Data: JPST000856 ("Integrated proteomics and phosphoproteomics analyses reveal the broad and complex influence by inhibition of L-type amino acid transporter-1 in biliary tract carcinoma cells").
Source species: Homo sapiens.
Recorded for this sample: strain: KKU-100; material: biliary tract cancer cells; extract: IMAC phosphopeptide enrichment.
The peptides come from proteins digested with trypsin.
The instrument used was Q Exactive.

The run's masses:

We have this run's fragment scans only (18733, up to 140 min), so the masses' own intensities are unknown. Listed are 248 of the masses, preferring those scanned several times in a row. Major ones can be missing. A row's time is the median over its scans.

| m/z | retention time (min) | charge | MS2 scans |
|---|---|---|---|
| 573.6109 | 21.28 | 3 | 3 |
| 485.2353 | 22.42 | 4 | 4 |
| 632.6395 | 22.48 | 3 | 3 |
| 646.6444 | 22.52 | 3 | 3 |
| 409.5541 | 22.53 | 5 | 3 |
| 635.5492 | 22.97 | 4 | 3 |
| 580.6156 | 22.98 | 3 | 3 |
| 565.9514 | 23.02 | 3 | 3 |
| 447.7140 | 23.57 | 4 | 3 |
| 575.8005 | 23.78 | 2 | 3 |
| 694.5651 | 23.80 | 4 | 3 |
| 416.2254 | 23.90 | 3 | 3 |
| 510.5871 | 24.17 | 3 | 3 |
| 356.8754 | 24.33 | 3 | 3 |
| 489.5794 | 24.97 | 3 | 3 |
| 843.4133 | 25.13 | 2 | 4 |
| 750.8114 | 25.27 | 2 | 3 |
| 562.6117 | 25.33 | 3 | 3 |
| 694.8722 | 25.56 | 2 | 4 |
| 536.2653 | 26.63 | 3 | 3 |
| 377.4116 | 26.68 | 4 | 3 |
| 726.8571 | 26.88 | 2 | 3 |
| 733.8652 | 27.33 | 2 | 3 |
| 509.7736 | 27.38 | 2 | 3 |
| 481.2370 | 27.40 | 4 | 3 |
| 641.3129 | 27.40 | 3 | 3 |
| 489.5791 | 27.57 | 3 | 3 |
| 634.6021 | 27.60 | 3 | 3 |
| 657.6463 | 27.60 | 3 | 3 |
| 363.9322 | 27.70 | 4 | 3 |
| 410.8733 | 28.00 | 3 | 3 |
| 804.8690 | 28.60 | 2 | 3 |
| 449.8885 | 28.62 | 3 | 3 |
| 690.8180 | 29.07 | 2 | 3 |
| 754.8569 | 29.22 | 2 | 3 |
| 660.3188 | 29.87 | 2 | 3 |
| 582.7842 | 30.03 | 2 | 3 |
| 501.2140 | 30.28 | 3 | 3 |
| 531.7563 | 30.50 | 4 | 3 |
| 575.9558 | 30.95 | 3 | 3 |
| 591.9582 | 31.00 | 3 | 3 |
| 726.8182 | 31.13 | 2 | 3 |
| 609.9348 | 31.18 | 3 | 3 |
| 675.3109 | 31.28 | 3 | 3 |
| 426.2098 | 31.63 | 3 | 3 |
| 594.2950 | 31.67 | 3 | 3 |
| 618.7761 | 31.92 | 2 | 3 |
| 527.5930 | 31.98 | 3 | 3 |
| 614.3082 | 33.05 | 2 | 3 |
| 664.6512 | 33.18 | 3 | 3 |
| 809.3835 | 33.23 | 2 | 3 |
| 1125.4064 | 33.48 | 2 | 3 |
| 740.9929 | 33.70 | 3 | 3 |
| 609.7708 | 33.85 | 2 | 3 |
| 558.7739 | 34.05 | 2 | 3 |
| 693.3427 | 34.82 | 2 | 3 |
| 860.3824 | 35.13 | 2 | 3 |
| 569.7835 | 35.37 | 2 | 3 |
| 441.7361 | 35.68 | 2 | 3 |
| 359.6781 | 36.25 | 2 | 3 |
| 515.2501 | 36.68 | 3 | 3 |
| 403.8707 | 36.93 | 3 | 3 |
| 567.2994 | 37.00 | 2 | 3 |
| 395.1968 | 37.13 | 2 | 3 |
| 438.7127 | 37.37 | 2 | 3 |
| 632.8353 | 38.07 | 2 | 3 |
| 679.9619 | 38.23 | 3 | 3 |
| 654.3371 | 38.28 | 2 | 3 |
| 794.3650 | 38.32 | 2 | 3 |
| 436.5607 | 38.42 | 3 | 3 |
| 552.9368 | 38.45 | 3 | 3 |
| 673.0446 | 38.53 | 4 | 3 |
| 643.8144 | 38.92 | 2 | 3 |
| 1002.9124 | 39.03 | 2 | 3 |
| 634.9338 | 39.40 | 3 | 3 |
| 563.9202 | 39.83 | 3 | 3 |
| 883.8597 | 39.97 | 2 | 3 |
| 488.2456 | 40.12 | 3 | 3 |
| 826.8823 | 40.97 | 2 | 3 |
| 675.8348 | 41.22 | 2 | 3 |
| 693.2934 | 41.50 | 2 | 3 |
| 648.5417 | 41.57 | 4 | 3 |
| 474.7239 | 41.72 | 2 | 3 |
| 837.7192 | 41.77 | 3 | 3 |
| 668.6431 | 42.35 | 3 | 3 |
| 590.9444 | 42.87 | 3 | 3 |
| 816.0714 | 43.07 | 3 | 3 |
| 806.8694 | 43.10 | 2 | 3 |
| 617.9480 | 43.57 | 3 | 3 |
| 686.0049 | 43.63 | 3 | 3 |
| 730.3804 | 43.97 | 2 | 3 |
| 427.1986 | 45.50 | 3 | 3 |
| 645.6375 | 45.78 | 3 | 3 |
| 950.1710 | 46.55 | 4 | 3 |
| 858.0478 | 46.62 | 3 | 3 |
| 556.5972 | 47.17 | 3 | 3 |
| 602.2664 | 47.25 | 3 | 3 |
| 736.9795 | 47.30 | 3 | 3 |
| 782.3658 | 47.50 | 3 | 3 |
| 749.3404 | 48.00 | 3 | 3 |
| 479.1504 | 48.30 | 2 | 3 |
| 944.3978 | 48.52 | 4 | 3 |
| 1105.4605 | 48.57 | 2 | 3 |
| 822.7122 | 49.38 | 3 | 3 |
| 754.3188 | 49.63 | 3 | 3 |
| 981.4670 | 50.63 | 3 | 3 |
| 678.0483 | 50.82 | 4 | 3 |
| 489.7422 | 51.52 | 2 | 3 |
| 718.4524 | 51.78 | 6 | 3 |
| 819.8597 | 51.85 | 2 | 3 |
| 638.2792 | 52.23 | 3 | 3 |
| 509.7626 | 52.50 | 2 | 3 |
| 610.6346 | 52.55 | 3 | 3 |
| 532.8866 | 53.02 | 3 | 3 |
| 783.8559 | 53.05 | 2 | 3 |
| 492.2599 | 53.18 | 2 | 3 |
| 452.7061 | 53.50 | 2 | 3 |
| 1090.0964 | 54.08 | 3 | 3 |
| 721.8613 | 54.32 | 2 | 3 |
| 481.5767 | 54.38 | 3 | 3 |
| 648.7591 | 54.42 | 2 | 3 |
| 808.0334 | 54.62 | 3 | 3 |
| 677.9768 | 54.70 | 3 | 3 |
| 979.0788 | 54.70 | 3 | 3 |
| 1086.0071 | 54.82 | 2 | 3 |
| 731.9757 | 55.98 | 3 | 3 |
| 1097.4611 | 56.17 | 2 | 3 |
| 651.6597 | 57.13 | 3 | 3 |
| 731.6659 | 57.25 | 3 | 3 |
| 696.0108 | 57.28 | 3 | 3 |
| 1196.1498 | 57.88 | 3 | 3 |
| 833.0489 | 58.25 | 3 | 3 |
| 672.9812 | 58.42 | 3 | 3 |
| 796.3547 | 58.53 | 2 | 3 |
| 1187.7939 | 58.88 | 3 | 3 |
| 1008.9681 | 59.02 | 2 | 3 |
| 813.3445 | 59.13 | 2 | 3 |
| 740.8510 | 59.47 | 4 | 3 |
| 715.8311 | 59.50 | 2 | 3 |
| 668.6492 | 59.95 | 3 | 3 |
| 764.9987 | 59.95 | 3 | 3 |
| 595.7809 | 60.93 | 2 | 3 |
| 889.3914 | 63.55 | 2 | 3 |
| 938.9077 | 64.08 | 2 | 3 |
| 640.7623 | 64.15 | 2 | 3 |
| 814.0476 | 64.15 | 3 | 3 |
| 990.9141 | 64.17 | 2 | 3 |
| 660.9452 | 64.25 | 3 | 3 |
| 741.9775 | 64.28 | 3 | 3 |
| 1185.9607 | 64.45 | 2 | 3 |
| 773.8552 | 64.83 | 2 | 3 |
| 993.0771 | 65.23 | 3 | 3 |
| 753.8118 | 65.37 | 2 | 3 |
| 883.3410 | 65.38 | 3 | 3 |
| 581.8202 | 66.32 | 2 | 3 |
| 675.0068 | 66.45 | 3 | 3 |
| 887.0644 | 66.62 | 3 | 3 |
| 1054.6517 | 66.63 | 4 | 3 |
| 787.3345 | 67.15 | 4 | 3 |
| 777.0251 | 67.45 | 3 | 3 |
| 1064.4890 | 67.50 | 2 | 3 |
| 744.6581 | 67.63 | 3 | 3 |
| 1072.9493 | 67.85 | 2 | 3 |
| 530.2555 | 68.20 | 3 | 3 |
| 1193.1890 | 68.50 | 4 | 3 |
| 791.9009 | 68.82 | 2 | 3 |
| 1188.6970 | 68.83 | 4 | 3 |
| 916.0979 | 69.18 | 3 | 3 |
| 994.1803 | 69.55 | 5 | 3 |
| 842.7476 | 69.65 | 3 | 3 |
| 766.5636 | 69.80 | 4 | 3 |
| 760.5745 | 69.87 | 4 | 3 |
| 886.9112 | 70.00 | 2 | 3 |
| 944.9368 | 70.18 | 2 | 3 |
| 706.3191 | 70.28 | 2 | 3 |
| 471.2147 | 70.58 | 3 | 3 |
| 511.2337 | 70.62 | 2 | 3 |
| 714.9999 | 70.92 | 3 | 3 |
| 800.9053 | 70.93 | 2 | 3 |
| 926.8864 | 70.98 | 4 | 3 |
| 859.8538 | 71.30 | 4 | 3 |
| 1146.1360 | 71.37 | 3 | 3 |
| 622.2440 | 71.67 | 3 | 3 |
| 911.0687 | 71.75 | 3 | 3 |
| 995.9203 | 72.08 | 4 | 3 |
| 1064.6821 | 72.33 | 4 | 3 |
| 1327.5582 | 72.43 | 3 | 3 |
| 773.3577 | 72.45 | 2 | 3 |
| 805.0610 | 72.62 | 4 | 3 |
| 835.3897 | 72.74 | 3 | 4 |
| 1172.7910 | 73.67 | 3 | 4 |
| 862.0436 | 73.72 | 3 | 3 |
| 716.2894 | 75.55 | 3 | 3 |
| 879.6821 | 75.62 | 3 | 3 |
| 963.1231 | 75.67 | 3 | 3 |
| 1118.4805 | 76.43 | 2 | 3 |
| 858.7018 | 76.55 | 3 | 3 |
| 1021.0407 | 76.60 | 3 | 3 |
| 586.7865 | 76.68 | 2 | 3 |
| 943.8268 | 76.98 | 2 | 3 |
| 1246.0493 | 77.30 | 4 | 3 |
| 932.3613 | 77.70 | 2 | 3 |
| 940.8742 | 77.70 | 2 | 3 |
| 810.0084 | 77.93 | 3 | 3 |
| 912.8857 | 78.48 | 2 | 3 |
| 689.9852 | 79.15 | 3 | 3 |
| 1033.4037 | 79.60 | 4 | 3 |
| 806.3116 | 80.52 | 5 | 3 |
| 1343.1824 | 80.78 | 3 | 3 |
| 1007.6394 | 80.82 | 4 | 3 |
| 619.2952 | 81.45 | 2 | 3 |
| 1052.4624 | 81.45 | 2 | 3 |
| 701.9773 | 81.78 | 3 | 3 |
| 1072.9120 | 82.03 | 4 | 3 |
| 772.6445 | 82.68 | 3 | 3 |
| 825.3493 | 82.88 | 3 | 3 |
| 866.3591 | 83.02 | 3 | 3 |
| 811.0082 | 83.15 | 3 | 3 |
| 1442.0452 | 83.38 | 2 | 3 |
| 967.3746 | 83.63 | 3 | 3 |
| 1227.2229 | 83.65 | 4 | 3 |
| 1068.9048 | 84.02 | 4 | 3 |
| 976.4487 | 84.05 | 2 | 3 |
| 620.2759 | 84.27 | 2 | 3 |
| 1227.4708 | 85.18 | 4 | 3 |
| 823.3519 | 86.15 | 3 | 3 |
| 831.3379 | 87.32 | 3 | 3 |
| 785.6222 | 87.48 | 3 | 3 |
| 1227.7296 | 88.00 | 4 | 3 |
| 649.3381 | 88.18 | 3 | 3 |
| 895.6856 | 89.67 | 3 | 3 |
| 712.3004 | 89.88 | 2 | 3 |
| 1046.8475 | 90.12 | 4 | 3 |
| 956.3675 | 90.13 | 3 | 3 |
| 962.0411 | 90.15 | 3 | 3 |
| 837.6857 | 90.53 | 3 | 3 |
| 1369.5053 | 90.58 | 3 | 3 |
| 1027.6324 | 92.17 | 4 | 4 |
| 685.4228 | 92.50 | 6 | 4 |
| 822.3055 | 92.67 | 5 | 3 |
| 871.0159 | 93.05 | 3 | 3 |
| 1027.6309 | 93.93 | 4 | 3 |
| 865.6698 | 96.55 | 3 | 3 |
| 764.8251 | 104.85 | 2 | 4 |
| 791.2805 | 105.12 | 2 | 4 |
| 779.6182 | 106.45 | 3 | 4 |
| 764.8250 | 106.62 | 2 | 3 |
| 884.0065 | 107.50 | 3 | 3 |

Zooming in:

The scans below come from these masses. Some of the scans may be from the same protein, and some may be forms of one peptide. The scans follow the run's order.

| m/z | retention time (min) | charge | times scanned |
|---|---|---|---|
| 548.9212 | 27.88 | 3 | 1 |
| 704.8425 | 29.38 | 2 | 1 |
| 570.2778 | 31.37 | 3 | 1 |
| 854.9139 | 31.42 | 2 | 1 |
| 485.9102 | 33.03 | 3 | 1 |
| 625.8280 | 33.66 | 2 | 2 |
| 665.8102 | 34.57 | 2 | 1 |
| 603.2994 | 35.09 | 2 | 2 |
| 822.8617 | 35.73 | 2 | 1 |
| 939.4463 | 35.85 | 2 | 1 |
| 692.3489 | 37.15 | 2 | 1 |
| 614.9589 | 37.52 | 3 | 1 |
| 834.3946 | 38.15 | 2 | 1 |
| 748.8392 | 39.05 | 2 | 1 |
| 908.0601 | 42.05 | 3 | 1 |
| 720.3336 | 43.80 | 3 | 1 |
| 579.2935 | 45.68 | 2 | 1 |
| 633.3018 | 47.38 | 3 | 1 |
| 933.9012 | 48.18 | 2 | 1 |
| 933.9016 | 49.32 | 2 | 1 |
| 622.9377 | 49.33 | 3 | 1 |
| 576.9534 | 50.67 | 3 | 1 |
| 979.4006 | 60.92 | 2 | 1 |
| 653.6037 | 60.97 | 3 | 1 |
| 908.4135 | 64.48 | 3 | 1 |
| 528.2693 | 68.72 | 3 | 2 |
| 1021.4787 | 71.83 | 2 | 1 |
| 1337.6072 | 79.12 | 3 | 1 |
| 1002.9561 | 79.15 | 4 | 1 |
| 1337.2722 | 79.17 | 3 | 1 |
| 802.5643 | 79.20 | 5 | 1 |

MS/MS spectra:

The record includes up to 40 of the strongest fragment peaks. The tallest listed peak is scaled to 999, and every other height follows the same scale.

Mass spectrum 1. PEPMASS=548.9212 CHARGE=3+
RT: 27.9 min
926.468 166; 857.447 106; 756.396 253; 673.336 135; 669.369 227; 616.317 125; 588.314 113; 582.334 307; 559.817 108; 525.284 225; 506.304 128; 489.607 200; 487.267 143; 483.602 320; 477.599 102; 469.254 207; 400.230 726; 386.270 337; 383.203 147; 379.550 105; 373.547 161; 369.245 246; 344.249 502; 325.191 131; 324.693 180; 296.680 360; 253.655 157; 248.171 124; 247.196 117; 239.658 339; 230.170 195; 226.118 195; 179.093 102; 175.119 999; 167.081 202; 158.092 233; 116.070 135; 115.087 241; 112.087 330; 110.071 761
Ions assigned: {"y1 +R": 175.12, "y3 +PQ": 400.23, "b1 +(tmt)-R": 386.27, "y1-17": 158.09, "y3-17": 383.20, "y4-98": 469.25, "y5-98": 582.33, "y6-98": 669.37, "y7-98": 756.40, "y8-98": 857.45, "b2-17": 506.30, "b2-17(2+)": 253.66, "b3-98(2+)": 296.68, "int. PQ": 226.12, "imm. H": 110.07, "imm. R-17": 112.09, "whole tag": 230.17}
Putative peptide: (tmt)-RHS(ph)TSSLS(ph)PQR (prob. 98%)

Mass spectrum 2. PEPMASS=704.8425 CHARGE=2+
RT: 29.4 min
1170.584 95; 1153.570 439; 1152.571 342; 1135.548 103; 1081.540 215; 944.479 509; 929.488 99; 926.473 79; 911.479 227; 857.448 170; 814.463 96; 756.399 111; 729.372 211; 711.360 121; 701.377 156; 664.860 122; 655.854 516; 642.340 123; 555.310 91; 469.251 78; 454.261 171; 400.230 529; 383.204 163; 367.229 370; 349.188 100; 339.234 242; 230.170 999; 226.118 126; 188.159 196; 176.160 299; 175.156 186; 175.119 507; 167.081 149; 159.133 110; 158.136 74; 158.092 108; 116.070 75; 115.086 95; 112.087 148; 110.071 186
Ions assigned: {"y1 +R": 175.12, "y3 +PQ": 400.23, "b1 +(tmt)-H": 367.23, "b2 +S": 454.26, "b3 +T": 555.31, "b4 +S": 642.34, "b5 +S": 729.37, "y1-17": 158.09, "y3-17": 383.20, "y4-98": 469.25, "y7-98": 756.40, "y8-98": 857.45, "y9-98": 944.48, "b5-18": 711.36, "b7-98": 911.48, "a1": 339.23, "a5": 701.38, "precursor-98(2+)": 655.85, "int. PQ": 226.12, "imm. H": 110.07, "imm. R-17": 112.09, "whole tag": 230.17}
Putative peptide: (tmt)-HSTSSLS(ph)PQR (prob. 99%)

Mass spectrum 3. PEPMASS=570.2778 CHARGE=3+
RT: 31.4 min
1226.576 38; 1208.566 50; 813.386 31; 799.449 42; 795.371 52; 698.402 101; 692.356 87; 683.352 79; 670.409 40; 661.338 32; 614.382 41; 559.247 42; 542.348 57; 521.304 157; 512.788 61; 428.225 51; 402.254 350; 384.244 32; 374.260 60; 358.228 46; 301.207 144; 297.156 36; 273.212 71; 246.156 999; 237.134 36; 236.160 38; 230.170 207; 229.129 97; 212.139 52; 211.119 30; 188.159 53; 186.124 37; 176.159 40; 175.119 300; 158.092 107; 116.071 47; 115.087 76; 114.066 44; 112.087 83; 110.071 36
Ions assigned: {"y1 +R": 175.12, "y2 +A": 246.16, "b1 +(tmt)-A": 301.21, "b2 +T": 402.25, "b5 +PAQ": 698.40, "b6 +T": 799.45, "y1-17": 158.09, "y2-17": 229.13, "y5-98": 559.25, "b2-18": 384.24, "b11-98(2+)": 683.35, "a1": 273.21, "a2": 374.26, "a5": 670.41, "int. PAQ": 297.16, "imm. R-17": 112.09, "whole tag": 230.17}
Putative peptide: (tmt)-ATPAQTPRS(ph)EDAR (prob. 80%); else (tmt)-ATPAQT(ph)PRSEDAR (prob. 20%)
Too few site-determining ions to place the modification firmly.

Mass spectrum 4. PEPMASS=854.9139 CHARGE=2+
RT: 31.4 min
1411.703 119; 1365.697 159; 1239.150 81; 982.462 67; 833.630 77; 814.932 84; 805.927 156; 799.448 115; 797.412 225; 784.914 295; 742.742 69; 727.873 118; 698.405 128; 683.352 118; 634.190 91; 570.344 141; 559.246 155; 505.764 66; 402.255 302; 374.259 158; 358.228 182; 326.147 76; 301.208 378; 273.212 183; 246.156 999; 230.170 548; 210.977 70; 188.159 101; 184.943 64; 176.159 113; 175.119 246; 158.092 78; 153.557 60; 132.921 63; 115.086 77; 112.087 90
Ions assigned: {"y1 +R": 175.12, "y2 +A": 246.16, "b1 +(tmt)-A": 301.21, "b2 +T": 402.26, "b4 +PA": 570.34, "b5 +Q": 698.41, "b6 +T": 799.45, "y1-17": 158.09, "y5-98": 559.25, "b11-98": 1365.70, "b11-98(2+)": 683.35, "a1": 273.21, "a2": 374.26, "precursor-98(2+)": 805.93, "imm. R-17": 112.09, "whole tag": 230.17}
Putative peptide: (tmt)-ATPAQTPRS(ph)EDAR (prob. 95%); else (tmt)-ATPAQT(ph)PRSEDAR (prob. 5%)
Too few site-determining ions to place the modification firmly.

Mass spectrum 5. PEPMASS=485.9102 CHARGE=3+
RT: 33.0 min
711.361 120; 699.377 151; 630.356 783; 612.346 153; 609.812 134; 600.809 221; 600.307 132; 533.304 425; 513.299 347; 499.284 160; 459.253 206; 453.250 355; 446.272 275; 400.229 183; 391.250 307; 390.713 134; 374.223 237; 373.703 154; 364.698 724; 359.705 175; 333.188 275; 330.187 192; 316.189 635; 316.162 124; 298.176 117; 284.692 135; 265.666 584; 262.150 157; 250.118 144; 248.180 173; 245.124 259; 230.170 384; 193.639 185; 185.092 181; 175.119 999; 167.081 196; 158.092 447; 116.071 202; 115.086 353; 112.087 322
Ions assigned: nothing assigned
Putative peptide: no reliable match

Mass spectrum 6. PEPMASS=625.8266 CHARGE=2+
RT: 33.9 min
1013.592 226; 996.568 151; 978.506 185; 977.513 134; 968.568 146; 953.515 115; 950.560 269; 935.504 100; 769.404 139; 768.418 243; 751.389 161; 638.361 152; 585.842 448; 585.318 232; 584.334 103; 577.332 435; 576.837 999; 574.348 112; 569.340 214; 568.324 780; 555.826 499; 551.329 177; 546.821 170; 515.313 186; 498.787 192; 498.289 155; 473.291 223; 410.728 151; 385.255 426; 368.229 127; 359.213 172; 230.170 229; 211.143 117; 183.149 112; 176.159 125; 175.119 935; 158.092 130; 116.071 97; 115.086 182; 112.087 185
Ions assigned: {"y1 +R": 175.12, "y3 +PL": 385.26, "b1 +(tmt)-E": 359.21, "b2 +R": 515.31, "y1-17": 158.09, "y3-17": 368.23, "y5-98": 551.33, "y6-98": 638.36, "b2-17": 498.29, "b3-18": 584.33, "b3-17": 585.32, "b5-98": 768.42, "a3": 574.35, "precursor-98(2+)": 576.84, "int. PL-28": 183.15, "int. PL": 211.14, "imm. R-17": 112.09, "whole tag": 230.17}
Putative peptide: (tmt)-ERSPS(ph)PLR (prob. 65%); else (tmt)-ERS(ph)PSPLR (prob. 35%)
Too few site-determining ions to place the modification firmly.

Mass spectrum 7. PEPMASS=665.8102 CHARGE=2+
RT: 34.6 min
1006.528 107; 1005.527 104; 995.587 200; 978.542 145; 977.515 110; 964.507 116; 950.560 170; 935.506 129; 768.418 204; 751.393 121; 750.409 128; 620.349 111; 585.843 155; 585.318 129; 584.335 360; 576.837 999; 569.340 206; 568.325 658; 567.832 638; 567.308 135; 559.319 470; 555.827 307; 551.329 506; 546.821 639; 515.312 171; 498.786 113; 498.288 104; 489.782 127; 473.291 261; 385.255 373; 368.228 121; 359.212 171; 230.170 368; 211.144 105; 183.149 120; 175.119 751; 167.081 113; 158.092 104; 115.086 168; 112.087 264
Ions assigned: {"y1 +R": 175.12, "y3 +PL": 385.26, "b1 +(tmt)-E": 359.21, "b2 +R": 515.31, "y1-17": 158.09, "y3-17": 368.23, "y5-98": 551.33, "b2-17": 498.29, "b3-98": 584.34, "imm. R-17": 112.09, "whole tag": 230.17}
Putative peptide: (tmt)-ERS(ph)PS(ph)PLR (prob. 99%)

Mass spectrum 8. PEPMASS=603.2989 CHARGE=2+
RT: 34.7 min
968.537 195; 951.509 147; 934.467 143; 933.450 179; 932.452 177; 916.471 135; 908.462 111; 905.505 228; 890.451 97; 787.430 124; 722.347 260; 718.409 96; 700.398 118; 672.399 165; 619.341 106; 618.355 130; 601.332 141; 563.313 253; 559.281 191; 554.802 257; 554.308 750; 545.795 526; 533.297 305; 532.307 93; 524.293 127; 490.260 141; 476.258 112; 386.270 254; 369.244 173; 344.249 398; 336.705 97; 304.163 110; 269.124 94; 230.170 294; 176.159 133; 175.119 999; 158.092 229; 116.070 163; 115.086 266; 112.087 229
Ions assigned: {"y1 +R": 175.12, "y2 +E": 304.16, "b1 +(tmt)-R": 386.27, "y1-17": 158.09, "y5-98": 559.28, "y6-98": 722.35, "b2-17": 532.31, "b3-18": 618.36, "b3-17": 619.34, "b4-17": 718.41, "precursor-98(2+)": 554.31, "imm. R-17": 112.09, "whole tag": 230.17}
Putative peptide: (tmt)-RYSVS(ph)ER (prob. 80%); else (tmt)-RYS(ph)VSER (prob. 20%)
Too few site-determining ions to place the modification firmly.

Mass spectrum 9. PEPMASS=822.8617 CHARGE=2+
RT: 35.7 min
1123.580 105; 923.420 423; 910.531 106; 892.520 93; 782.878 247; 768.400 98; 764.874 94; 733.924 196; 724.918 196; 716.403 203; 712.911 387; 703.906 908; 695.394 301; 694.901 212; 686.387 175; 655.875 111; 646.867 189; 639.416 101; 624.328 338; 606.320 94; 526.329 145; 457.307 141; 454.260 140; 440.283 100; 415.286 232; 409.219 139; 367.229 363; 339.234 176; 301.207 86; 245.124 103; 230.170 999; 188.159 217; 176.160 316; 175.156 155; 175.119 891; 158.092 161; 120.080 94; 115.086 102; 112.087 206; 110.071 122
Ions assigned: {"y1 +R": 175.12, "y3 +FS": 409.22, "y8": 923.42, "b1 +(tmt)-H": 367.23, "b2 +S": 454.26, "y1-17": 158.09, "y2-17": 245.12, "b4-98": 624.33, "a1": 339.23, "imm. H": 110.07, "imm. R-17": 112.09, "imm. F": 120.08, "whole tag": 230.17}
Putative peptide: (tmt)-HSST(ph)PNSSEFSR (prob. 75%); else (tmt)-HSS(ph)TPNSSEFSR (prob. 15%)
Too few site-determining ions to place the modification firmly.

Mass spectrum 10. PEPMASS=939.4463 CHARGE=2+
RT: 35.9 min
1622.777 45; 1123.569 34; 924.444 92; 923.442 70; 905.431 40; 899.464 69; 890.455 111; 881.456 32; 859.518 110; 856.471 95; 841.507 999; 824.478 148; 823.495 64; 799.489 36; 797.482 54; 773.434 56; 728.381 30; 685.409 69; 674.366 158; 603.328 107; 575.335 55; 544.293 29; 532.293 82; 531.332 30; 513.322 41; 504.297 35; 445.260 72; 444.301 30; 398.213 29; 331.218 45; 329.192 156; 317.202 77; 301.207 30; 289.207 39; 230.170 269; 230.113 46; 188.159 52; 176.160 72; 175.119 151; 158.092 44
Ions assigned: {"y1 +R": 175.12, "y9": 923.44, "b1 +(tmt)-S": 317.20, "b2 +Q": 445.26, "b3 +S": 532.29, "b4 +A": 603.33, "b5 +A": 674.37, "b6 +V": 773.43, "y1-17": 158.09, "y9-18": 905.43, "b7-98": 856.47, "a1": 289.21, "a3": 504.30, "a4": 575.34, "int. SAA": 230.11, "whole tag": 230.17, "y9 M+1": 924.44}
Putative peptide: (tmt)-SQSAAVT(ph)PSSTTSSTR via the M+1 peak (prob. 95%)

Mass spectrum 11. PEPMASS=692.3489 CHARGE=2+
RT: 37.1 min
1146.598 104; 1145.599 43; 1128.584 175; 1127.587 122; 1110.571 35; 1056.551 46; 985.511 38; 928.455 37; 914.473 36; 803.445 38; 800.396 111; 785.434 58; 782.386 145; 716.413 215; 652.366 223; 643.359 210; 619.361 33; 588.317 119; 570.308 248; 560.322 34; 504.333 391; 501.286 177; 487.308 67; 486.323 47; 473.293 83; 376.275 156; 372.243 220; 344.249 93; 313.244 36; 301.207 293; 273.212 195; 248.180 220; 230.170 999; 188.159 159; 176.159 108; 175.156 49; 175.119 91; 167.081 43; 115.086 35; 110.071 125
Ions assigned: {"y1 +K(tmt)": 376.28, "y2 +Q": 504.33, "y3 +D": 619.36, "y4 +P": 716.41, "b1 +(tmt)-A": 301.21, "b2 +A": 372.24, "b3 +E": 501.29, "y2-18": 486.32, "y2-17": 487.31, "y5-98": 785.43, "y6-98": 914.47, "y7-98": 985.51, "b4-98": 570.31, "b6-98": 782.39, "a1": 273.21, "a2": 344.25, "a3": 473.29, "precursor-98(2+)": 643.36, "whole tag": 230.17}
Putative peptide: (tmt)-AAES(ph)PDQK(tmt) (prob. 99%)

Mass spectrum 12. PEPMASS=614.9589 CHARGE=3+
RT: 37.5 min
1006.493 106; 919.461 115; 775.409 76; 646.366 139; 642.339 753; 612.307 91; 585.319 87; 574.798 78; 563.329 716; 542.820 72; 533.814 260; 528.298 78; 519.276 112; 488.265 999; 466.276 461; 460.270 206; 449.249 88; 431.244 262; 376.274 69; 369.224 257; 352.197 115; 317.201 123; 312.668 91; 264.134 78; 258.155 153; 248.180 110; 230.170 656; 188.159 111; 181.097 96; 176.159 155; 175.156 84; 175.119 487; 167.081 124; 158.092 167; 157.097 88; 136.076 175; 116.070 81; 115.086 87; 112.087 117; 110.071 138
Ions assigned: {"y1 +R": 175.12, "y3 +PP": 369.22, "y4 +P": 466.28, "y5 +P": 563.33, "b1 +(tmt)-S": 317.20, "b3 +GG": 431.24, "b4 +G": 488.27, "b5 +P": 585.32, "b6 +G": 642.34, "y1-17": 158.09, "y3-17": 352.20, "y4-17": 449.25, "y6-98": 646.37, "y7-98": 775.41, "y9-98": 919.46, "y10-98": 1006.49, "a4": 460.27, "imm. R-17": 112.09, "whole tag": 230.17}
Putative peptide: (tmt)-SGGGPGPSGSET(ph)PPPPR (prob. 98%)

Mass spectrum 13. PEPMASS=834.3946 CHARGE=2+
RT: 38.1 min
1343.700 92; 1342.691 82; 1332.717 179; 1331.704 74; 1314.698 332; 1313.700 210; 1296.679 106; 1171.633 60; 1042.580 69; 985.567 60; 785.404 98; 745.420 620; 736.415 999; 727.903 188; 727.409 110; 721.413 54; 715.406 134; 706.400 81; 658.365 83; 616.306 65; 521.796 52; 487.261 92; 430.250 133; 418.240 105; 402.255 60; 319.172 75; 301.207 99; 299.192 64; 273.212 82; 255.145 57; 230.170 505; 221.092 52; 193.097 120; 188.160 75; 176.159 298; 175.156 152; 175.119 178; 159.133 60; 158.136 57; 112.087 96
Ions assigned: {"y1 +R": 175.12, "y3 +GS": 319.17, "y4 +V": 418.24, "b1 +(tmt)-A": 301.21, "b2 +E": 430.25, "y5-98": 487.26, "y6-98": 616.31, "b5-98": 985.57, "a1": 273.21, "a2": 402.26, "precursor-98(2+)": 785.40, "imm. R-17": 112.09, "whole tag": 230.17}
Putative peptide: (tmt)-AES(ph)K(tmt)ES(ph)VGSR (prob. 99%)

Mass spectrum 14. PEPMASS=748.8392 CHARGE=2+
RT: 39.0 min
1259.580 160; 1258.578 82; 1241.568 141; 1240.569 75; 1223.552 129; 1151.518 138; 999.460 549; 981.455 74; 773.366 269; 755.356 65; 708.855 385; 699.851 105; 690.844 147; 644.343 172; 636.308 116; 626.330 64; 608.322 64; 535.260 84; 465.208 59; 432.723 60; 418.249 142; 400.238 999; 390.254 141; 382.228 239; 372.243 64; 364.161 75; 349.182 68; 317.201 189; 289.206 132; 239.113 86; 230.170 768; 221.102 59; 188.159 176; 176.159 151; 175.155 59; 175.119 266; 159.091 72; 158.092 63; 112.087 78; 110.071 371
Ions assigned: {"y1 +R": 175.12, "y3 +SS": 349.18, "y4 +W": 535.26, "y5 +T": 636.31, "y6 +H": 773.37, "y8 +PE": 999.46, "b1 +(tmt)-S": 317.20, "y1-17": 158.09, "y6-18": 755.36, "y8-18": 981.46, "b2-98": 400.24, "b4-98": 626.33, "b6-98(2+)": 432.72, "a1": 289.21, "precursor-98(2+)": 699.85, "int. HT-18": 221.10, "int. HT": 239.11, "int. PEH": 364.16, "int. PEHT": 465.21, "imm. H": 110.07, "imm. R-17": 112.09, "imm. W": 159.09, "whole tag": 230.17}
Putative peptide: (tmt)-ST(ph)PEHTWSSR (prob. 98%)

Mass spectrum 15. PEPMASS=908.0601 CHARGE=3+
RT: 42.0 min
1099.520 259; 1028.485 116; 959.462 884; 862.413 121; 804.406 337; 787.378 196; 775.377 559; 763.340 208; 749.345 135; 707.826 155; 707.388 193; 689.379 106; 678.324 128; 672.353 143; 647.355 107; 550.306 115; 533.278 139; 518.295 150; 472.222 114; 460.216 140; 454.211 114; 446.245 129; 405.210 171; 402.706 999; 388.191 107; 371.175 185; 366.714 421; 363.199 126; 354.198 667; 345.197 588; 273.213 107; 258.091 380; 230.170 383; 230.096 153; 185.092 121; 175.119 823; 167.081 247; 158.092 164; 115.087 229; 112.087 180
Ions assigned: {"y1 +R": 175.12, "y3 +TE": 405.21, "y4 +I": 518.30, "y5 +C(cam)": 678.32, "y6 +P": 775.38, "y6(2+)": 388.19, "y7 +S": 862.41, "y8 +P": 959.46, "b1 +(tmt)-D": 345.20, "b2 +T": 446.25, "b3 +S": 533.28, "b4 +R": 689.38, "b5 +N(deam)": 804.41, "b5(2+)": 402.71, "y1-17": 158.09, "y9-18": 1028.49, "y10-18": 1099.52, "b4-17": 672.35, "b5-17": 787.38, "int. SP-18": 167.08, "int. SP": 185.09, "int. PC(cam)-28": 230.10, "int. PC(cam)": 258.09, "int. PC(cam)I": 371.18, "int. TSRN(deam)": 460.22, "int. PC(cam)IT": 472.22, "imm. R-17": 112.09, "whole tag": 230.17}
Putative peptide: (tmt)-DTSRN(deam)C(cam)S(ph)ASTSQASPSPC(cam)ITER (prob. 60%); else (tmt)-DTSRNC(cam)SASTSQAS(ph)PSPC(cam)ITER via the M+1 peak (prob. 25%)

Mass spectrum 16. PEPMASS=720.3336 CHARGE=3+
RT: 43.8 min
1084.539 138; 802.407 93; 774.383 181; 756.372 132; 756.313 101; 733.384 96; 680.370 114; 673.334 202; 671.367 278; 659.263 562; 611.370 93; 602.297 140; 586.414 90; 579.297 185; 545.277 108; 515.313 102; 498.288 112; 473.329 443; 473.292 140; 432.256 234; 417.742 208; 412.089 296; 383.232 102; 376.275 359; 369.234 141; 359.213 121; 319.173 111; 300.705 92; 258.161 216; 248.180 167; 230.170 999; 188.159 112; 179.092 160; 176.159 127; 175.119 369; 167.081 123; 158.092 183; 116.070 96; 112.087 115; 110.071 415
Ions assigned: {"y1 +R": 175.12, "y3 +GS": 319.17, "y4 +L": 432.26, "y7 +TAE": 733.38, "b1 +(tmt)-E": 359.21, "b2 +R": 515.31, "b2(2+)": 258.16, "b4(2+) +LH": 383.23, "y1-17": 158.09, "y8-98": 802.41, "b2-17": 498.29, "b3-17": 611.37, "b5-98(2+)": 417.74, "imm. H": 110.07, "imm. R-17": 112.09, "whole tag": 230.17}
Putative peptide: (tmt)-ERLHS(ph)PGATS(ph)TAELGSR via the M+1 peak (prob. 85%); else (tmt)-ERLHS(ph)PGAT(ph)STAELGSR via the M+1 peak (prob. 10%)
Too few site-determining ions to place the modification firmly.

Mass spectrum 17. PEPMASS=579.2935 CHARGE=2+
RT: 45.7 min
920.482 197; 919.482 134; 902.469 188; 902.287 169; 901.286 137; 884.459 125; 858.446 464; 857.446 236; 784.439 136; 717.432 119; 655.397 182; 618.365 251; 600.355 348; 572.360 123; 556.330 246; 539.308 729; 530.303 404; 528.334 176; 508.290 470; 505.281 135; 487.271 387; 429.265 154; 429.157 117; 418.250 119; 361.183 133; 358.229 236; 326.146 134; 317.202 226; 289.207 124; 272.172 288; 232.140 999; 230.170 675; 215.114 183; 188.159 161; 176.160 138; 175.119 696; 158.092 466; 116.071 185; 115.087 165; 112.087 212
Ions assigned: {"y1 +R": 175.12, "y2 +G": 232.14, "y3 +E": 361.18, "b1 +(tmt)-S": 317.20, "b2 +T": 418.25, "y1-17": 158.09, "y2-17": 215.11, "b3-98": 487.27, "b4-98": 600.36, "a1": 289.21, "precursor-98(2+)": 530.30, "imm. R-17": 112.09, "whole tag": 230.17}
Putative peptide: (tmt)-STS(ph)LVEGR (prob. 98%)

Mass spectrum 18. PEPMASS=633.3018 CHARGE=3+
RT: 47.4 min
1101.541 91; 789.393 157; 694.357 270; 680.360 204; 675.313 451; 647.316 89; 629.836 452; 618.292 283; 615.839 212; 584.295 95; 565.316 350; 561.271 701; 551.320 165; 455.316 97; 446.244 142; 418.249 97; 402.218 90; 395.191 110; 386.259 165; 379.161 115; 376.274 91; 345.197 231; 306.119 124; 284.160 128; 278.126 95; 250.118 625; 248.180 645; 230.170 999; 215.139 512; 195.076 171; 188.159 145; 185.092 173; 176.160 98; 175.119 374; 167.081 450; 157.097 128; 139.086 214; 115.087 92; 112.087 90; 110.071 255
Ions assigned: {"y2 +PV": 215.14, "b1 +(tmt)-D": 345.20, "b2 +T": 446.24, "b3 +D": 561.27, "b4 +G": 618.29, "b5 +G": 675.31, "b7(2+) +PK(tmt)": 565.32, "b8(2+) +E": 629.84, "b9(2+) +E": 694.36, "y3-98": 284.16, "a2": 418.25, "a5": 647.32, "whole tag": 230.17}
Putative peptide: (tmt)-DTDGGPK(tmt)EEES(ph)PV (prob. 99%)

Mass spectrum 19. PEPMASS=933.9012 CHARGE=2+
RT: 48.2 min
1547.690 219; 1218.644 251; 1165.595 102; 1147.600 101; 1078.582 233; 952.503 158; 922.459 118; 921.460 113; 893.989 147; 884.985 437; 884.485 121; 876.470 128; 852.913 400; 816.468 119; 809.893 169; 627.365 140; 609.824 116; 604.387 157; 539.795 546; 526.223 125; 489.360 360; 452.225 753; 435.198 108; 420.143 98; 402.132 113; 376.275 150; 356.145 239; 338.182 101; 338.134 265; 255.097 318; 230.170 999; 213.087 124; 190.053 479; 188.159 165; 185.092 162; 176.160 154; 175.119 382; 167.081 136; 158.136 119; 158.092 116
Ions assigned: {"y1 +R": 175.12, "y2 +Y": 338.18, "y3 +N": 452.23, "y7": 1078.58, "y7(2+)": 539.80, "b1 +(ac)-M(ox)": 190.05, "b3 +ET": 420.14, "y1-17": 158.09, "y3-17": 435.20, "y8-98": 1147.60, "y9-98": 1218.64, "y9-98(2+)": 609.82, "b2-64": 255.10, "b3-64": 356.15, "b3-18": 402.13, "int. PGK(tmt)D": 627.37, "whole tag": 230.17}
Putative peptide: (ac)-M(ox)ETMAS(ph)PGK(tmt)DNYR (prob. 99%)

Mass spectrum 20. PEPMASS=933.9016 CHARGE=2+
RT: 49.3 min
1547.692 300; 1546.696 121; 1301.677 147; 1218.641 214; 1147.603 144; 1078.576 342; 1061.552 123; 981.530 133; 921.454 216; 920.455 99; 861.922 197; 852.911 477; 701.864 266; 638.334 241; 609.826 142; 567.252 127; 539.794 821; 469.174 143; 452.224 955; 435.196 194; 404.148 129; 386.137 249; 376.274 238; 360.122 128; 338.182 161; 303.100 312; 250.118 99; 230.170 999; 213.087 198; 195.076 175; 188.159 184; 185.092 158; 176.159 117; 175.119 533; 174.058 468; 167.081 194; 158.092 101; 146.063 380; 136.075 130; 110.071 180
Same precursor as scan 19. A modification may sit on another residue here, which would move the fragments between the two sites. The peaks in common include scan 19's y1, y2, y3, y7 and y7(2+).
Ions assigned: {"y1 +R": 175.12, "y2 +Y": 338.18, "y3 +N": 452.22, "y4 +D": 567.25, "y6 +GK(tmt)": 981.53, "y7 +P": 1078.58, "y7(2+)": 539.79, "b1 +(ac)-M": 174.06, "b2 +E": 303.10, "b3 +T": 404.15, "y1-17": 158.09, "y3-17": 435.20, "y7-17": 1061.55, "y8-98": 1147.60, "y9-98": 1218.64, "y9-98(2+)": 609.83, "y11-18": 1546.70, "b3-18": 386.14, "a1": 146.06, "imm. Y": 136.08, "whole tag": 230.17}
Putative peptide: (ac)-METM(ox)AS(ph)PGK(tmt)DNYR (prob. 99%)

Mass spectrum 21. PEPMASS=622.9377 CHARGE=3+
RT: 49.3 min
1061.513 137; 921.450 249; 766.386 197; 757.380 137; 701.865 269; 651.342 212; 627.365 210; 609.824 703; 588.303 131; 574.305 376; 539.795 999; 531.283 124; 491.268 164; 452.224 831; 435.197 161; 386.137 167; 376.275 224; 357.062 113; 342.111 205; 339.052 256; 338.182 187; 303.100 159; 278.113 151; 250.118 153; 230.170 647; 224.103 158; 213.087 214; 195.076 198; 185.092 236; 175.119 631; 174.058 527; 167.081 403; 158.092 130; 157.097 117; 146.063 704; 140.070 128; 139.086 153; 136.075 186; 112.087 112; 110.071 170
Same neutral mass as scan 20, at another charge and at about the same time. Shared peaks include scan 20's b1, b2, y1, y2, y3 and y7(2+).
Ions assigned: {"y1 +R": 175.12, "y2 +Y": 338.18, "y3 +N": 452.22, "y6(2+) +GK(tmt)D": 491.27, "y7(2+) +P": 539.80, "b1 +(ac)-M": 174.06, "b2 +E": 303.10, "y1-17": 158.09, "y3-17": 435.20, "y7-17(2+)": 531.28, "y8-98(2+)": 574.31, "y9-98(2+)": 609.82, "b3-18": 386.14, "a1": 146.06, "int. NY-28": 250.12, "int. NY": 278.11, "int. PGK(tmt)D": 627.37, "imm. R-17": 112.09, "imm. Y": 136.08, "whole tag": 230.17}
Putative peptide: (ac)-METM(ox)AS(ph)PGK(tmt)DNYR (prob. 99%)

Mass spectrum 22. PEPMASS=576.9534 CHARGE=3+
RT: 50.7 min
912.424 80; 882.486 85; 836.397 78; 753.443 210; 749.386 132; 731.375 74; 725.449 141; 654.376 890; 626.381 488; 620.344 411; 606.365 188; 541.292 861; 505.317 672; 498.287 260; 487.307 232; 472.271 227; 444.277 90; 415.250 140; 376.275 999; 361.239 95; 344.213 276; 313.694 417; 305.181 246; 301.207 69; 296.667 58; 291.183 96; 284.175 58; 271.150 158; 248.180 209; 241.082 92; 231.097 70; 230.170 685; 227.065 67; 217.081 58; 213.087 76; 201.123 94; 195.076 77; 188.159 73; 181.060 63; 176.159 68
Ions assigned: {"y1 +K(tmt)": 376.28, "y2 +E": 505.32, "y3 +T": 606.37, "b1 +(tmt)-A": 301.21, "b2 +N": 415.25, "y2-18": 487.31, "b3-98": 498.29, "b7-98": 912.42, "whole tag": 230.17}
Putative peptide: (tmt)-ANT(ph)PDSDITEK(tmt) (prob. 90%); else (tmt)-ANTPDS(ph)DITEK(tmt) (prob. 5%)
Too few site-determining ions to place the modification firmly.

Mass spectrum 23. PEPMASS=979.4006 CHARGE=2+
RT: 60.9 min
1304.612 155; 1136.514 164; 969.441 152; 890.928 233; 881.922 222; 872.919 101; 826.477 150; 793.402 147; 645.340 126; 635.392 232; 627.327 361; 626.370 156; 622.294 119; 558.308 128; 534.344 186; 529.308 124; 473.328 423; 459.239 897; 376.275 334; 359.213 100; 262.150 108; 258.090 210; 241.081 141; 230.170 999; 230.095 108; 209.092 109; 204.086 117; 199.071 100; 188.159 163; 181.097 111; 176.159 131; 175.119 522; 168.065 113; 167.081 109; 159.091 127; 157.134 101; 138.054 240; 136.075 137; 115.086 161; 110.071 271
Ions assigned: {"y1 +R": 175.12, "y5": 622.29, "y8 +PYS": 969.44, "b3 +(tmt)-GGD": 459.24, "b4 +V": 558.31, "b5-98": 627.33, "imm. Y": 136.08, "imm. W": 159.09, "whole tag": 230.17}
Putative peptide: (tmt)-GGDVS(ph)PS(ph)PYSSSSWR (prob. 70%); else (tmt)-GGDVSPS(ph)PYS(ph)SSSWR (prob. 10%)
Too few site-determining ions to place the modification firmly.

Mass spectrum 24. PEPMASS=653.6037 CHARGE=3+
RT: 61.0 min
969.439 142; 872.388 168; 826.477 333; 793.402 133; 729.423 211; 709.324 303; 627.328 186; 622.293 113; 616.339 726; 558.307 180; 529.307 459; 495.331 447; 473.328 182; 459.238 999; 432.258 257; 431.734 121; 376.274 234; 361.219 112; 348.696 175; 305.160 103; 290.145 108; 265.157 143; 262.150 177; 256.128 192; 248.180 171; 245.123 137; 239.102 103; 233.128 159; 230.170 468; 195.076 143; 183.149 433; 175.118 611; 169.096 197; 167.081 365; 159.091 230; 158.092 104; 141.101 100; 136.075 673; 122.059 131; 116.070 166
Ions assigned: {"y1 +R": 175.12, "y5": 622.29, "y6 +S": 709.32, "y7 +Y": 872.39, "y8 +P": 969.44, "b3 +(tmt)-GGD": 459.24, "b4 +V": 558.31, "y1-17": 158.09, "b5-98": 627.33, "imm. Y": 136.08, "imm. W": 159.09, "whole tag": 230.17}
Putative peptide: (tmt)-GGDVS(ph)PS(ph)PYSSSSWR via the M+1 peak (prob. 98%)

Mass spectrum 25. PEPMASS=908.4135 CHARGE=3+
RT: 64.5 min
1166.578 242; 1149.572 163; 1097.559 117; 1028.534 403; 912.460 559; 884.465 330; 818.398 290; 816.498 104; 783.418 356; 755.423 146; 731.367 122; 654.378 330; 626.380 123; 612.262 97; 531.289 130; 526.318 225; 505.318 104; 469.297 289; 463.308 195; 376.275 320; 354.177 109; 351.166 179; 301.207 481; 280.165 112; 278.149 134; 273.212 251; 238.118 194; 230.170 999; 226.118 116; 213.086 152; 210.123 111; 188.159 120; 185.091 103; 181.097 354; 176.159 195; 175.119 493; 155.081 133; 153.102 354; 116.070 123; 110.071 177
Ions assigned: {"y1 +R": 175.12, "y4 +QLD": 531.29, "y6 +AE": 731.37, "y7 +S": 818.40, "y9 +PL": 1028.53, "b1 +(tmt)-A": 301.21, "b3 +PA": 469.30, "b4 +G": 526.32, "b5 +Q": 654.38, "b6 +E": 783.42, "b7 +E": 912.46, "y10-98": 1097.56, "b10-98": 1149.57, "a1": 273.21, "a5": 626.38, "a6": 755.42, "a7": 884.47, "int. PG": 155.08, "int. PS": 185.09, "int. PAG": 226.12, "int. PAGQ": 354.18, "int. PAGQEE": 612.26, "whole tag": 230.17}
Putative peptide: (tmt)-APAGQEEPGT(ph)PPSS(ph)PLSAEQLDR (prob. 85%); else (tmt)-APAGQEEPGTPPS(ph)S(ph)PLSAEQLDR (prob. 5%)
Too few site-determining ions to place the modification firmly.

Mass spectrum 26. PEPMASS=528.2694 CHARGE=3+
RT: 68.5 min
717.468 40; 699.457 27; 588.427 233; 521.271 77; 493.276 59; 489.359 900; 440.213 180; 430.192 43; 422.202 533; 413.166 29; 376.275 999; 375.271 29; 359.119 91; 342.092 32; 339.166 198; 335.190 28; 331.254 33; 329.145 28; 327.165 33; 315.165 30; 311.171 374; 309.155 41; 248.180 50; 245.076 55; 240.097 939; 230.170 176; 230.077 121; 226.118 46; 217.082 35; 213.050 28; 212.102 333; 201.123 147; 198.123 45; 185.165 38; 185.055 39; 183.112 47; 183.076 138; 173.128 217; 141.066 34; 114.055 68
Ions assigned: {"y1 +K(tmt)": 376.28, "y2 +I": 489.36, "y3 +V": 588.43, "y4 +E": 717.47, "b1 +(ac)-A": 114.06, "y4-18": 699.46, "b2-98": 183.08, "b3-98": 240.10, "b4-98": 339.17, "b5-98": 440.21, "int. VT-28": 173.13, "int. VT-18": 183.11, "int. VT": 201.12, "int. DE-28": 217.08, "int. ND": 230.08, "int. DE": 245.08, "int. TVN": 315.17, "int. VND": 329.15, "int. NDE": 359.12, "int. TVND": 430.19, "whole tag": 230.17}
Putative peptide: (ac)-AS(ph)GVTVNDEVIK(tmt) (prob. 98%)

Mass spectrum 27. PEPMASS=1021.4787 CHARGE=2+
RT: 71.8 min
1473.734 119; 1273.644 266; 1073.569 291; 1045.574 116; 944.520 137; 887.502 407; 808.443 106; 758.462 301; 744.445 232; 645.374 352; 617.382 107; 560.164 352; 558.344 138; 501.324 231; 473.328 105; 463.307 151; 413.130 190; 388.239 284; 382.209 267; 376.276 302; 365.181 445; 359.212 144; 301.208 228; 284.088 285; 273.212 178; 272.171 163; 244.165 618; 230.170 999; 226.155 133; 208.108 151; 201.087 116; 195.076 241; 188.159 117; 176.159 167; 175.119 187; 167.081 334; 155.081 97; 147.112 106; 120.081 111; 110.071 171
Ions assigned: {"y1 +K(tmt)": 376.28, "y2 +S": 463.31, "b2 +(tmt)-SA": 388.24, "b5 +GSI": 645.37, "b6 +L": 758.46, "b8 +GE": 944.52, "a5": 617.38, "whole tag": 230.17}
Putative peptide: (tmt)-SAGSILGESS(ph)T(ph)EASK(tmt) (prob. 30%); else (tmt)-SAGSILGES(ph)S(ph)TEASK(tmt) (prob. 25%); else (tmt)-SAGSILGES(ph)ST(ph)EASK(tmt) (prob. 25%)
Too few site-determining ions to place the modification firmly.

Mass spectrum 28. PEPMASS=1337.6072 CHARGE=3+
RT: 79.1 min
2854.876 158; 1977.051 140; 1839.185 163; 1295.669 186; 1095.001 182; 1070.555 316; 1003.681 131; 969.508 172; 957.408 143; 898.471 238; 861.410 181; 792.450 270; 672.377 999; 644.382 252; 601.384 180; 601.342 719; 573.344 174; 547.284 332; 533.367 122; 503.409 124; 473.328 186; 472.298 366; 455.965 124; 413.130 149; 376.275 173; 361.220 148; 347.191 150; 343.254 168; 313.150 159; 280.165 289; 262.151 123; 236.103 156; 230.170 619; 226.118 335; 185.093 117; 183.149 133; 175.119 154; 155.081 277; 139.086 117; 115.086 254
Ions assigned: {"y1 +R": 175.12, "y2 +S": 262.15, "y3 +V": 361.22, "y5 +GE": 547.28, "y8 +NAE": 861.41, "b1 +(tmt)-I": 343.25, "b2 +E": 472.30, "b3 +E": 601.34, "b4 +A": 672.38, "b6 +PE": 898.47, "b7 +A": 969.51, "b8 +T": 1070.56, "b10 +PQ": 1295.67, "a3": 573.34, "a4": 644.38, "int. PG": 155.08, "int. PS": 185.09, "int. PQ": 226.12, "int. QPS": 313.15, "whole tag": 230.17}
Putative peptide: (tmt)-IEEAPEATPQPSQPGPSS(ph)PISLS(ph)AEEENAEGEVSR via the M+2 peak (prob. 15%); else (tmt)-IEEAPEATPQPS(ph)QPGPSS(ph)PISLSAEEENAEGEVSR via the M+2 peak (prob. 15%); else (tmt)-IEEAPEATPQPSQPGPSS(ph)PIS(ph)LSAEEENAEGEVSR via the M+2 peak (prob. 15%); else (tmt)-IEEAPEATPQPSQPGPS(ph)S(ph)PISLSAEEENAEGEVSR via the M+2 peak (prob. 10%)
Too few site-determining ions to place the modification firmly.

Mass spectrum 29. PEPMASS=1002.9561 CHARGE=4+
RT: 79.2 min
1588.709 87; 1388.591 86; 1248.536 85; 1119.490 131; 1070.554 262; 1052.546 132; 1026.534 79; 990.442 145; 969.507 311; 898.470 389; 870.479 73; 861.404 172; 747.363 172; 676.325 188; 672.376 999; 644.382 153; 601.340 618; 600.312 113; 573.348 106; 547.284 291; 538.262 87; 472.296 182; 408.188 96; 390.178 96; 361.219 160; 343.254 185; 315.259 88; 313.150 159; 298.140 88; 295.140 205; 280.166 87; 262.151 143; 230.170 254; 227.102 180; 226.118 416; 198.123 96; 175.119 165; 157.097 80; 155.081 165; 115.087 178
Ions assigned: {"y1 +R": 175.12, "y2 +S": 262.15, "y3 +V": 361.22, "y5 +GE": 547.28, "y6 +E": 676.33, "y7 +A": 747.36, "y8 +N": 861.40, "y9 +E": 990.44, "y10 +E": 1119.49, "y11 +E": 1248.54, "b1 +(tmt)-I": 343.25, "b2 +E": 472.30, "b3 +E": 601.34, "b4 +A": 672.38, "b6 +PE": 898.47, "b7 +A": 969.51, "b8 +T": 1070.55, "y13-98": 1388.59, "y15-98": 1588.71, "b8-18": 1052.55, "a1": 315.26, "a3": 573.35, "a4": 644.38, "a6": 870.48, "int. PG": 155.08, "int. PQ-28": 198.12, "int. PQ": 226.12, "int. PE": 227.10, "int. QPS-18": 295.14, "int. EAP": 298.14, "int. QPS": 313.15, "int. PQPSQ": 538.26, "whole tag": 230.17}
Putative peptide: (tmt)-IEEAPEATPQPSQPGPSS(ph)PISLS(ph)AEEENAEGEVSR (prob. 50%); else (tmt)-IEEAPEATPQPS(ph)QPGPSSPISLS(ph)AEEENAEGEVSR (prob. 15%); else (tmt)-IEEAPEATPQPSQPGPS(ph)SPISLS(ph)AEEENAEGEVSR (prob. 10%); else (tmt)-IEEAPEATPQPSQPGPSS(ph)PIS(ph)LSAEEENAEGEVSR (prob. 5%)
Too few site-determining ions to place the modification firmly.

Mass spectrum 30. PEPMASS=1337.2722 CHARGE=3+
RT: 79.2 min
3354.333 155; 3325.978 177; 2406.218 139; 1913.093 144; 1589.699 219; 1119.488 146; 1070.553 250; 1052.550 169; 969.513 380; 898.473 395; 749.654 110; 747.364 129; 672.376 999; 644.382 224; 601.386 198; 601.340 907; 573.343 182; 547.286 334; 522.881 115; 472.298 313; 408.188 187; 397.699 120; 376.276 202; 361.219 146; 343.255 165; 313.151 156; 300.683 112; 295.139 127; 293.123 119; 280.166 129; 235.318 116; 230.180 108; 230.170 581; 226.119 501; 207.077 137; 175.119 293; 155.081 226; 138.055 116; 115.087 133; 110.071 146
Ions assigned: {"y1 +R": 175.12, "y3 +VS": 361.22, "y5 +GE": 547.29, "y7 +AE": 747.36, "y10 +EEN": 1119.49, "b1 +(tmt)-I": 343.26, "b2 +E": 472.30, "b3 +E": 601.34, "b4 +A": 672.38, "b6 +PE": 898.47, "b7 +A": 969.51, "b8 +T": 1070.55, "y15-17": 1589.70, "b8-18": 1052.55, "a3": 573.34, "a4": 644.38, "int. PG": 155.08, "int. PQ": 226.12, "whole tag": 230.17}
Putative peptide: (tmt)-IEEAPEATPQPS(ph)QPGPSS(ph)PISLSAEEENAEGEVSR via the M+1 peak (prob. 20%); else (tmt)-IEEAPEATPQPSQPGPS(ph)S(ph)PISLSAEEENAEGEVSR via the M+1 peak (prob. 15%); else (tmt)-IEEAPEATPQPSQPGPSS(ph)PISLS(ph)AEEENAEGEVSR via the M+1 peak (prob. 10%); else (tmt)-IEEAPEATPQPSQPGPSS(ph)PIS(ph)LSAEEENAEGEVSR via the M+1 peak (prob. 10%)
Too few site-determining ions to place the modification firmly.

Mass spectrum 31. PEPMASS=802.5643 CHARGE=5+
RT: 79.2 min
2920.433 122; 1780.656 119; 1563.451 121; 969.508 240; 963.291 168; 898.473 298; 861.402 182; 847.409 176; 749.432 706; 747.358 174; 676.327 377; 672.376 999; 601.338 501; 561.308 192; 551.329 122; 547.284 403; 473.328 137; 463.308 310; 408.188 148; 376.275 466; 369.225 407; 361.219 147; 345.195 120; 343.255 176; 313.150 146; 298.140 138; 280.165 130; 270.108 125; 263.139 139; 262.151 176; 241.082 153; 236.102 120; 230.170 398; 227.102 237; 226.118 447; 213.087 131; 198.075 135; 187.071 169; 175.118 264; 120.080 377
Ions assigned: {"y1 +R": 175.12, "y2 +S": 262.15, "y3 +V": 361.22, "y5 +GE": 547.28, "y6 +E": 676.33, "y7 +A": 747.36, "y8 +N": 861.40, "b1 +(tmt)-I": 343.26, "b3 +EE": 601.34, "b4 +A": 672.38, "b6 +PE": 898.47, "b7 +A": 969.51, "int. EAP": 298.14, "int. QPS": 313.15, "whole tag": 230.17}
Putative peptide: (tmt)-IEEAPEAT(ph)PQPSQPGPSS(ph)PISLSAEEENAEGEVSR (prob. 35%); else (tmt)-IEEAPEAT(ph)PQPSQPGPSSPISLS(ph)AEEENAEGEVSR (prob. 15%); else (tmt)-IEEAPEAT(ph)PQPS(ph)QPGPSSPISLSAEEENAEGEVSR (prob. 10%); else (tmt)-IEEAPEAT(ph)PQPSQPGPSSPIS(ph)LSAEEENAEGEVSR (prob. 10%)
Too few site-determining ions to place the modification firmly.

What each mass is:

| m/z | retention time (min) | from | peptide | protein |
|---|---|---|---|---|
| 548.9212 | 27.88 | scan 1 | (tmt)-RHS(ph)TSSLS(ph)PQR | KMT2A |
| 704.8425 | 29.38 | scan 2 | (tmt)-HSTSSLS(ph)PQR | KMT2A |
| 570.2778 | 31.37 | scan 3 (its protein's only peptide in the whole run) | (tmt)-ATPAQTPRS(ph)EDAR (site uncertain) | MCM4 (rests on one peptide) |
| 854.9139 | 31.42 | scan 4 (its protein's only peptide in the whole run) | (tmt)-ATPAQTPRS(ph)EDAR (site uncertain) | MCM4 (rests on one peptide) |
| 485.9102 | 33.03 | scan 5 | unlabelled | - |
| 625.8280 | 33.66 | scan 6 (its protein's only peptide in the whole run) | (tmt)-ERSPS(ph)PLR (site uncertain) | CARHSP1 (rests on one peptide) |
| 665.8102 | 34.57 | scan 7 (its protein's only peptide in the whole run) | (tmt)-ERS(ph)PS(ph)PLR | CARHSP1 (rests on one peptide) |
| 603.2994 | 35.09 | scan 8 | (tmt)-RYSVS(ph)ER (site uncertain) | KMT2A (or a close relative) |
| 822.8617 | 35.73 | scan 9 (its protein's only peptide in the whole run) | (tmt)-HSST(ph)PNSSEFSR (site uncertain) | SREK1IP1 (rests on one peptide) |
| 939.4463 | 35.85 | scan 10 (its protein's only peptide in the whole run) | (tmt)-SQSAAVT(ph)PSSTTSSTR via the M+1 peak | ADRM1 (rests on one peptide) |
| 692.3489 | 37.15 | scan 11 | (tmt)-AAES(ph)PDQK(tmt) | SLC16A1 |
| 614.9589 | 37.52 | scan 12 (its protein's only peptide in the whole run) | (tmt)-SGGGPGPSGSET(ph)PPPPR | ITPKB (rests on one peptide) |
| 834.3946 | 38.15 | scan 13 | (tmt)-AES(ph)K(tmt)ES(ph)VGSR | MAP1S |
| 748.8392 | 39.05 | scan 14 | (tmt)-ST(ph)PEHTWSSR | CHD1 |
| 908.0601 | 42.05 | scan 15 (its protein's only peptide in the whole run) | (tmt)-DTSRN(deam)C(cam)S(ph)ASTSQASPSPC(cam)ITER (modification uncertain) | ARL6IP4 (rests on one peptide) |
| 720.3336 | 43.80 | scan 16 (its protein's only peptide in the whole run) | (tmt)-ERLHS(ph)PGATS(ph)TAELGSR via the M+1 peak (site uncertain) | CEP250 (rests on one peptide) |
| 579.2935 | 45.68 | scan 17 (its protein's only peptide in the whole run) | (tmt)-STS(ph)LVEGR | ZFP36 (rests on one peptide) |
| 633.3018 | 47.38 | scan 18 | (tmt)-DTDGGPK(tmt)EEES(ph)PV | SLC16A1 |
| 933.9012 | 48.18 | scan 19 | (ac)-M(ox)ETMAS(ph)PGK(tmt)DNYR | KPNA6 |
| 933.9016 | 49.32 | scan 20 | (ac)-METM(ox)AS(ph)PGK(tmt)DNYR | KPNA6 |
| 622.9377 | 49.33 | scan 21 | (ac)-METM(ox)AS(ph)PGK(tmt)DNYR | KPNA6 |
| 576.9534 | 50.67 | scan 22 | (tmt)-ANT(ph)PDSDITEK(tmt) (site uncertain) | SMARCAD1 |
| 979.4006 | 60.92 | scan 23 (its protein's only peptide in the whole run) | (tmt)-GGDVS(ph)PS(ph)PYSSSSWR (uncertain) | CDK13, if the peptide is right (rests on one peptide) |
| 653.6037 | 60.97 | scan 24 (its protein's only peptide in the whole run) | (tmt)-GGDVS(ph)PS(ph)PYSSSSWR via the M+1 peak | CDK13 (rests on one peptide) |
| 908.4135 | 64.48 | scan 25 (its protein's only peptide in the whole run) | (tmt)-APAGQEEPGT(ph)PPSS(ph)PLSAEQLDR (site uncertain) | UNG (rests on one peptide) |
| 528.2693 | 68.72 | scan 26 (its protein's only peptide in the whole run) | (ac)-AS(ph)GVTVNDEVIK(tmt) | CFL2 (rests on one peptide) |
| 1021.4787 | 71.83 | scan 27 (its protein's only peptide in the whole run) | (tmt)-SAGSILGESS(ph)T(ph)EASK(tmt) (only a guess) | RELB, if the peptide is right (rests on one peptide) |
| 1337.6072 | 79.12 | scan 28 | (tmt)-IEEAPEATPQPSQPGPSS(ph)PISLS(ph)AEEENAEGEVSR via the M+2 peak (only a guess) | SMARCAD1, if the peptide is right |
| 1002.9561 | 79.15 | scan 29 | (tmt)-IEEAPEATPQPSQPGPSS(ph)PISLS(ph)AEEENAEGEVSR (site uncertain) | SMARCAD1 |
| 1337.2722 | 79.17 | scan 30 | (tmt)-IEEAPEATPQPS(ph)QPGPSS(ph)PISLSAEEENAEGEVSR via the M+1 peak (only a guess) | SMARCAD1, if the peptide is right |
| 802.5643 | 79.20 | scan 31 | (tmt)-IEEAPEAT(ph)PQPSQPGPSS(ph)PISLSAEEENAEGEVSR (only a guess) | SMARCAD1, if the peptide is right |

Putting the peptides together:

- Scans 1, 2 and 8: 3 peptides of Histone-lysine N-methyltransferase 2A (KMT2A, Q03164). These scans cover residues 530-536 and 2194-2204 of its 3969 residues. 1 of the peptides could also come from a close relative.
- Scans 11 and 18: 2 peptides of Monocarboxylate transporter 1 (SLC16A1, P53985). These scans cover residues 480-500 of its 500 residues.
- Scans 22 and 29: 2 peptides of SWI/SNF-related matrix-associated actin-dependent regulator of chromatin subfamily A containing DEAD/H box 1 (SMARCAD1, Q9H4L7). These scans cover residues 17-62 of its 1026 residues. Scans 28, 30 and 31 may belong here too.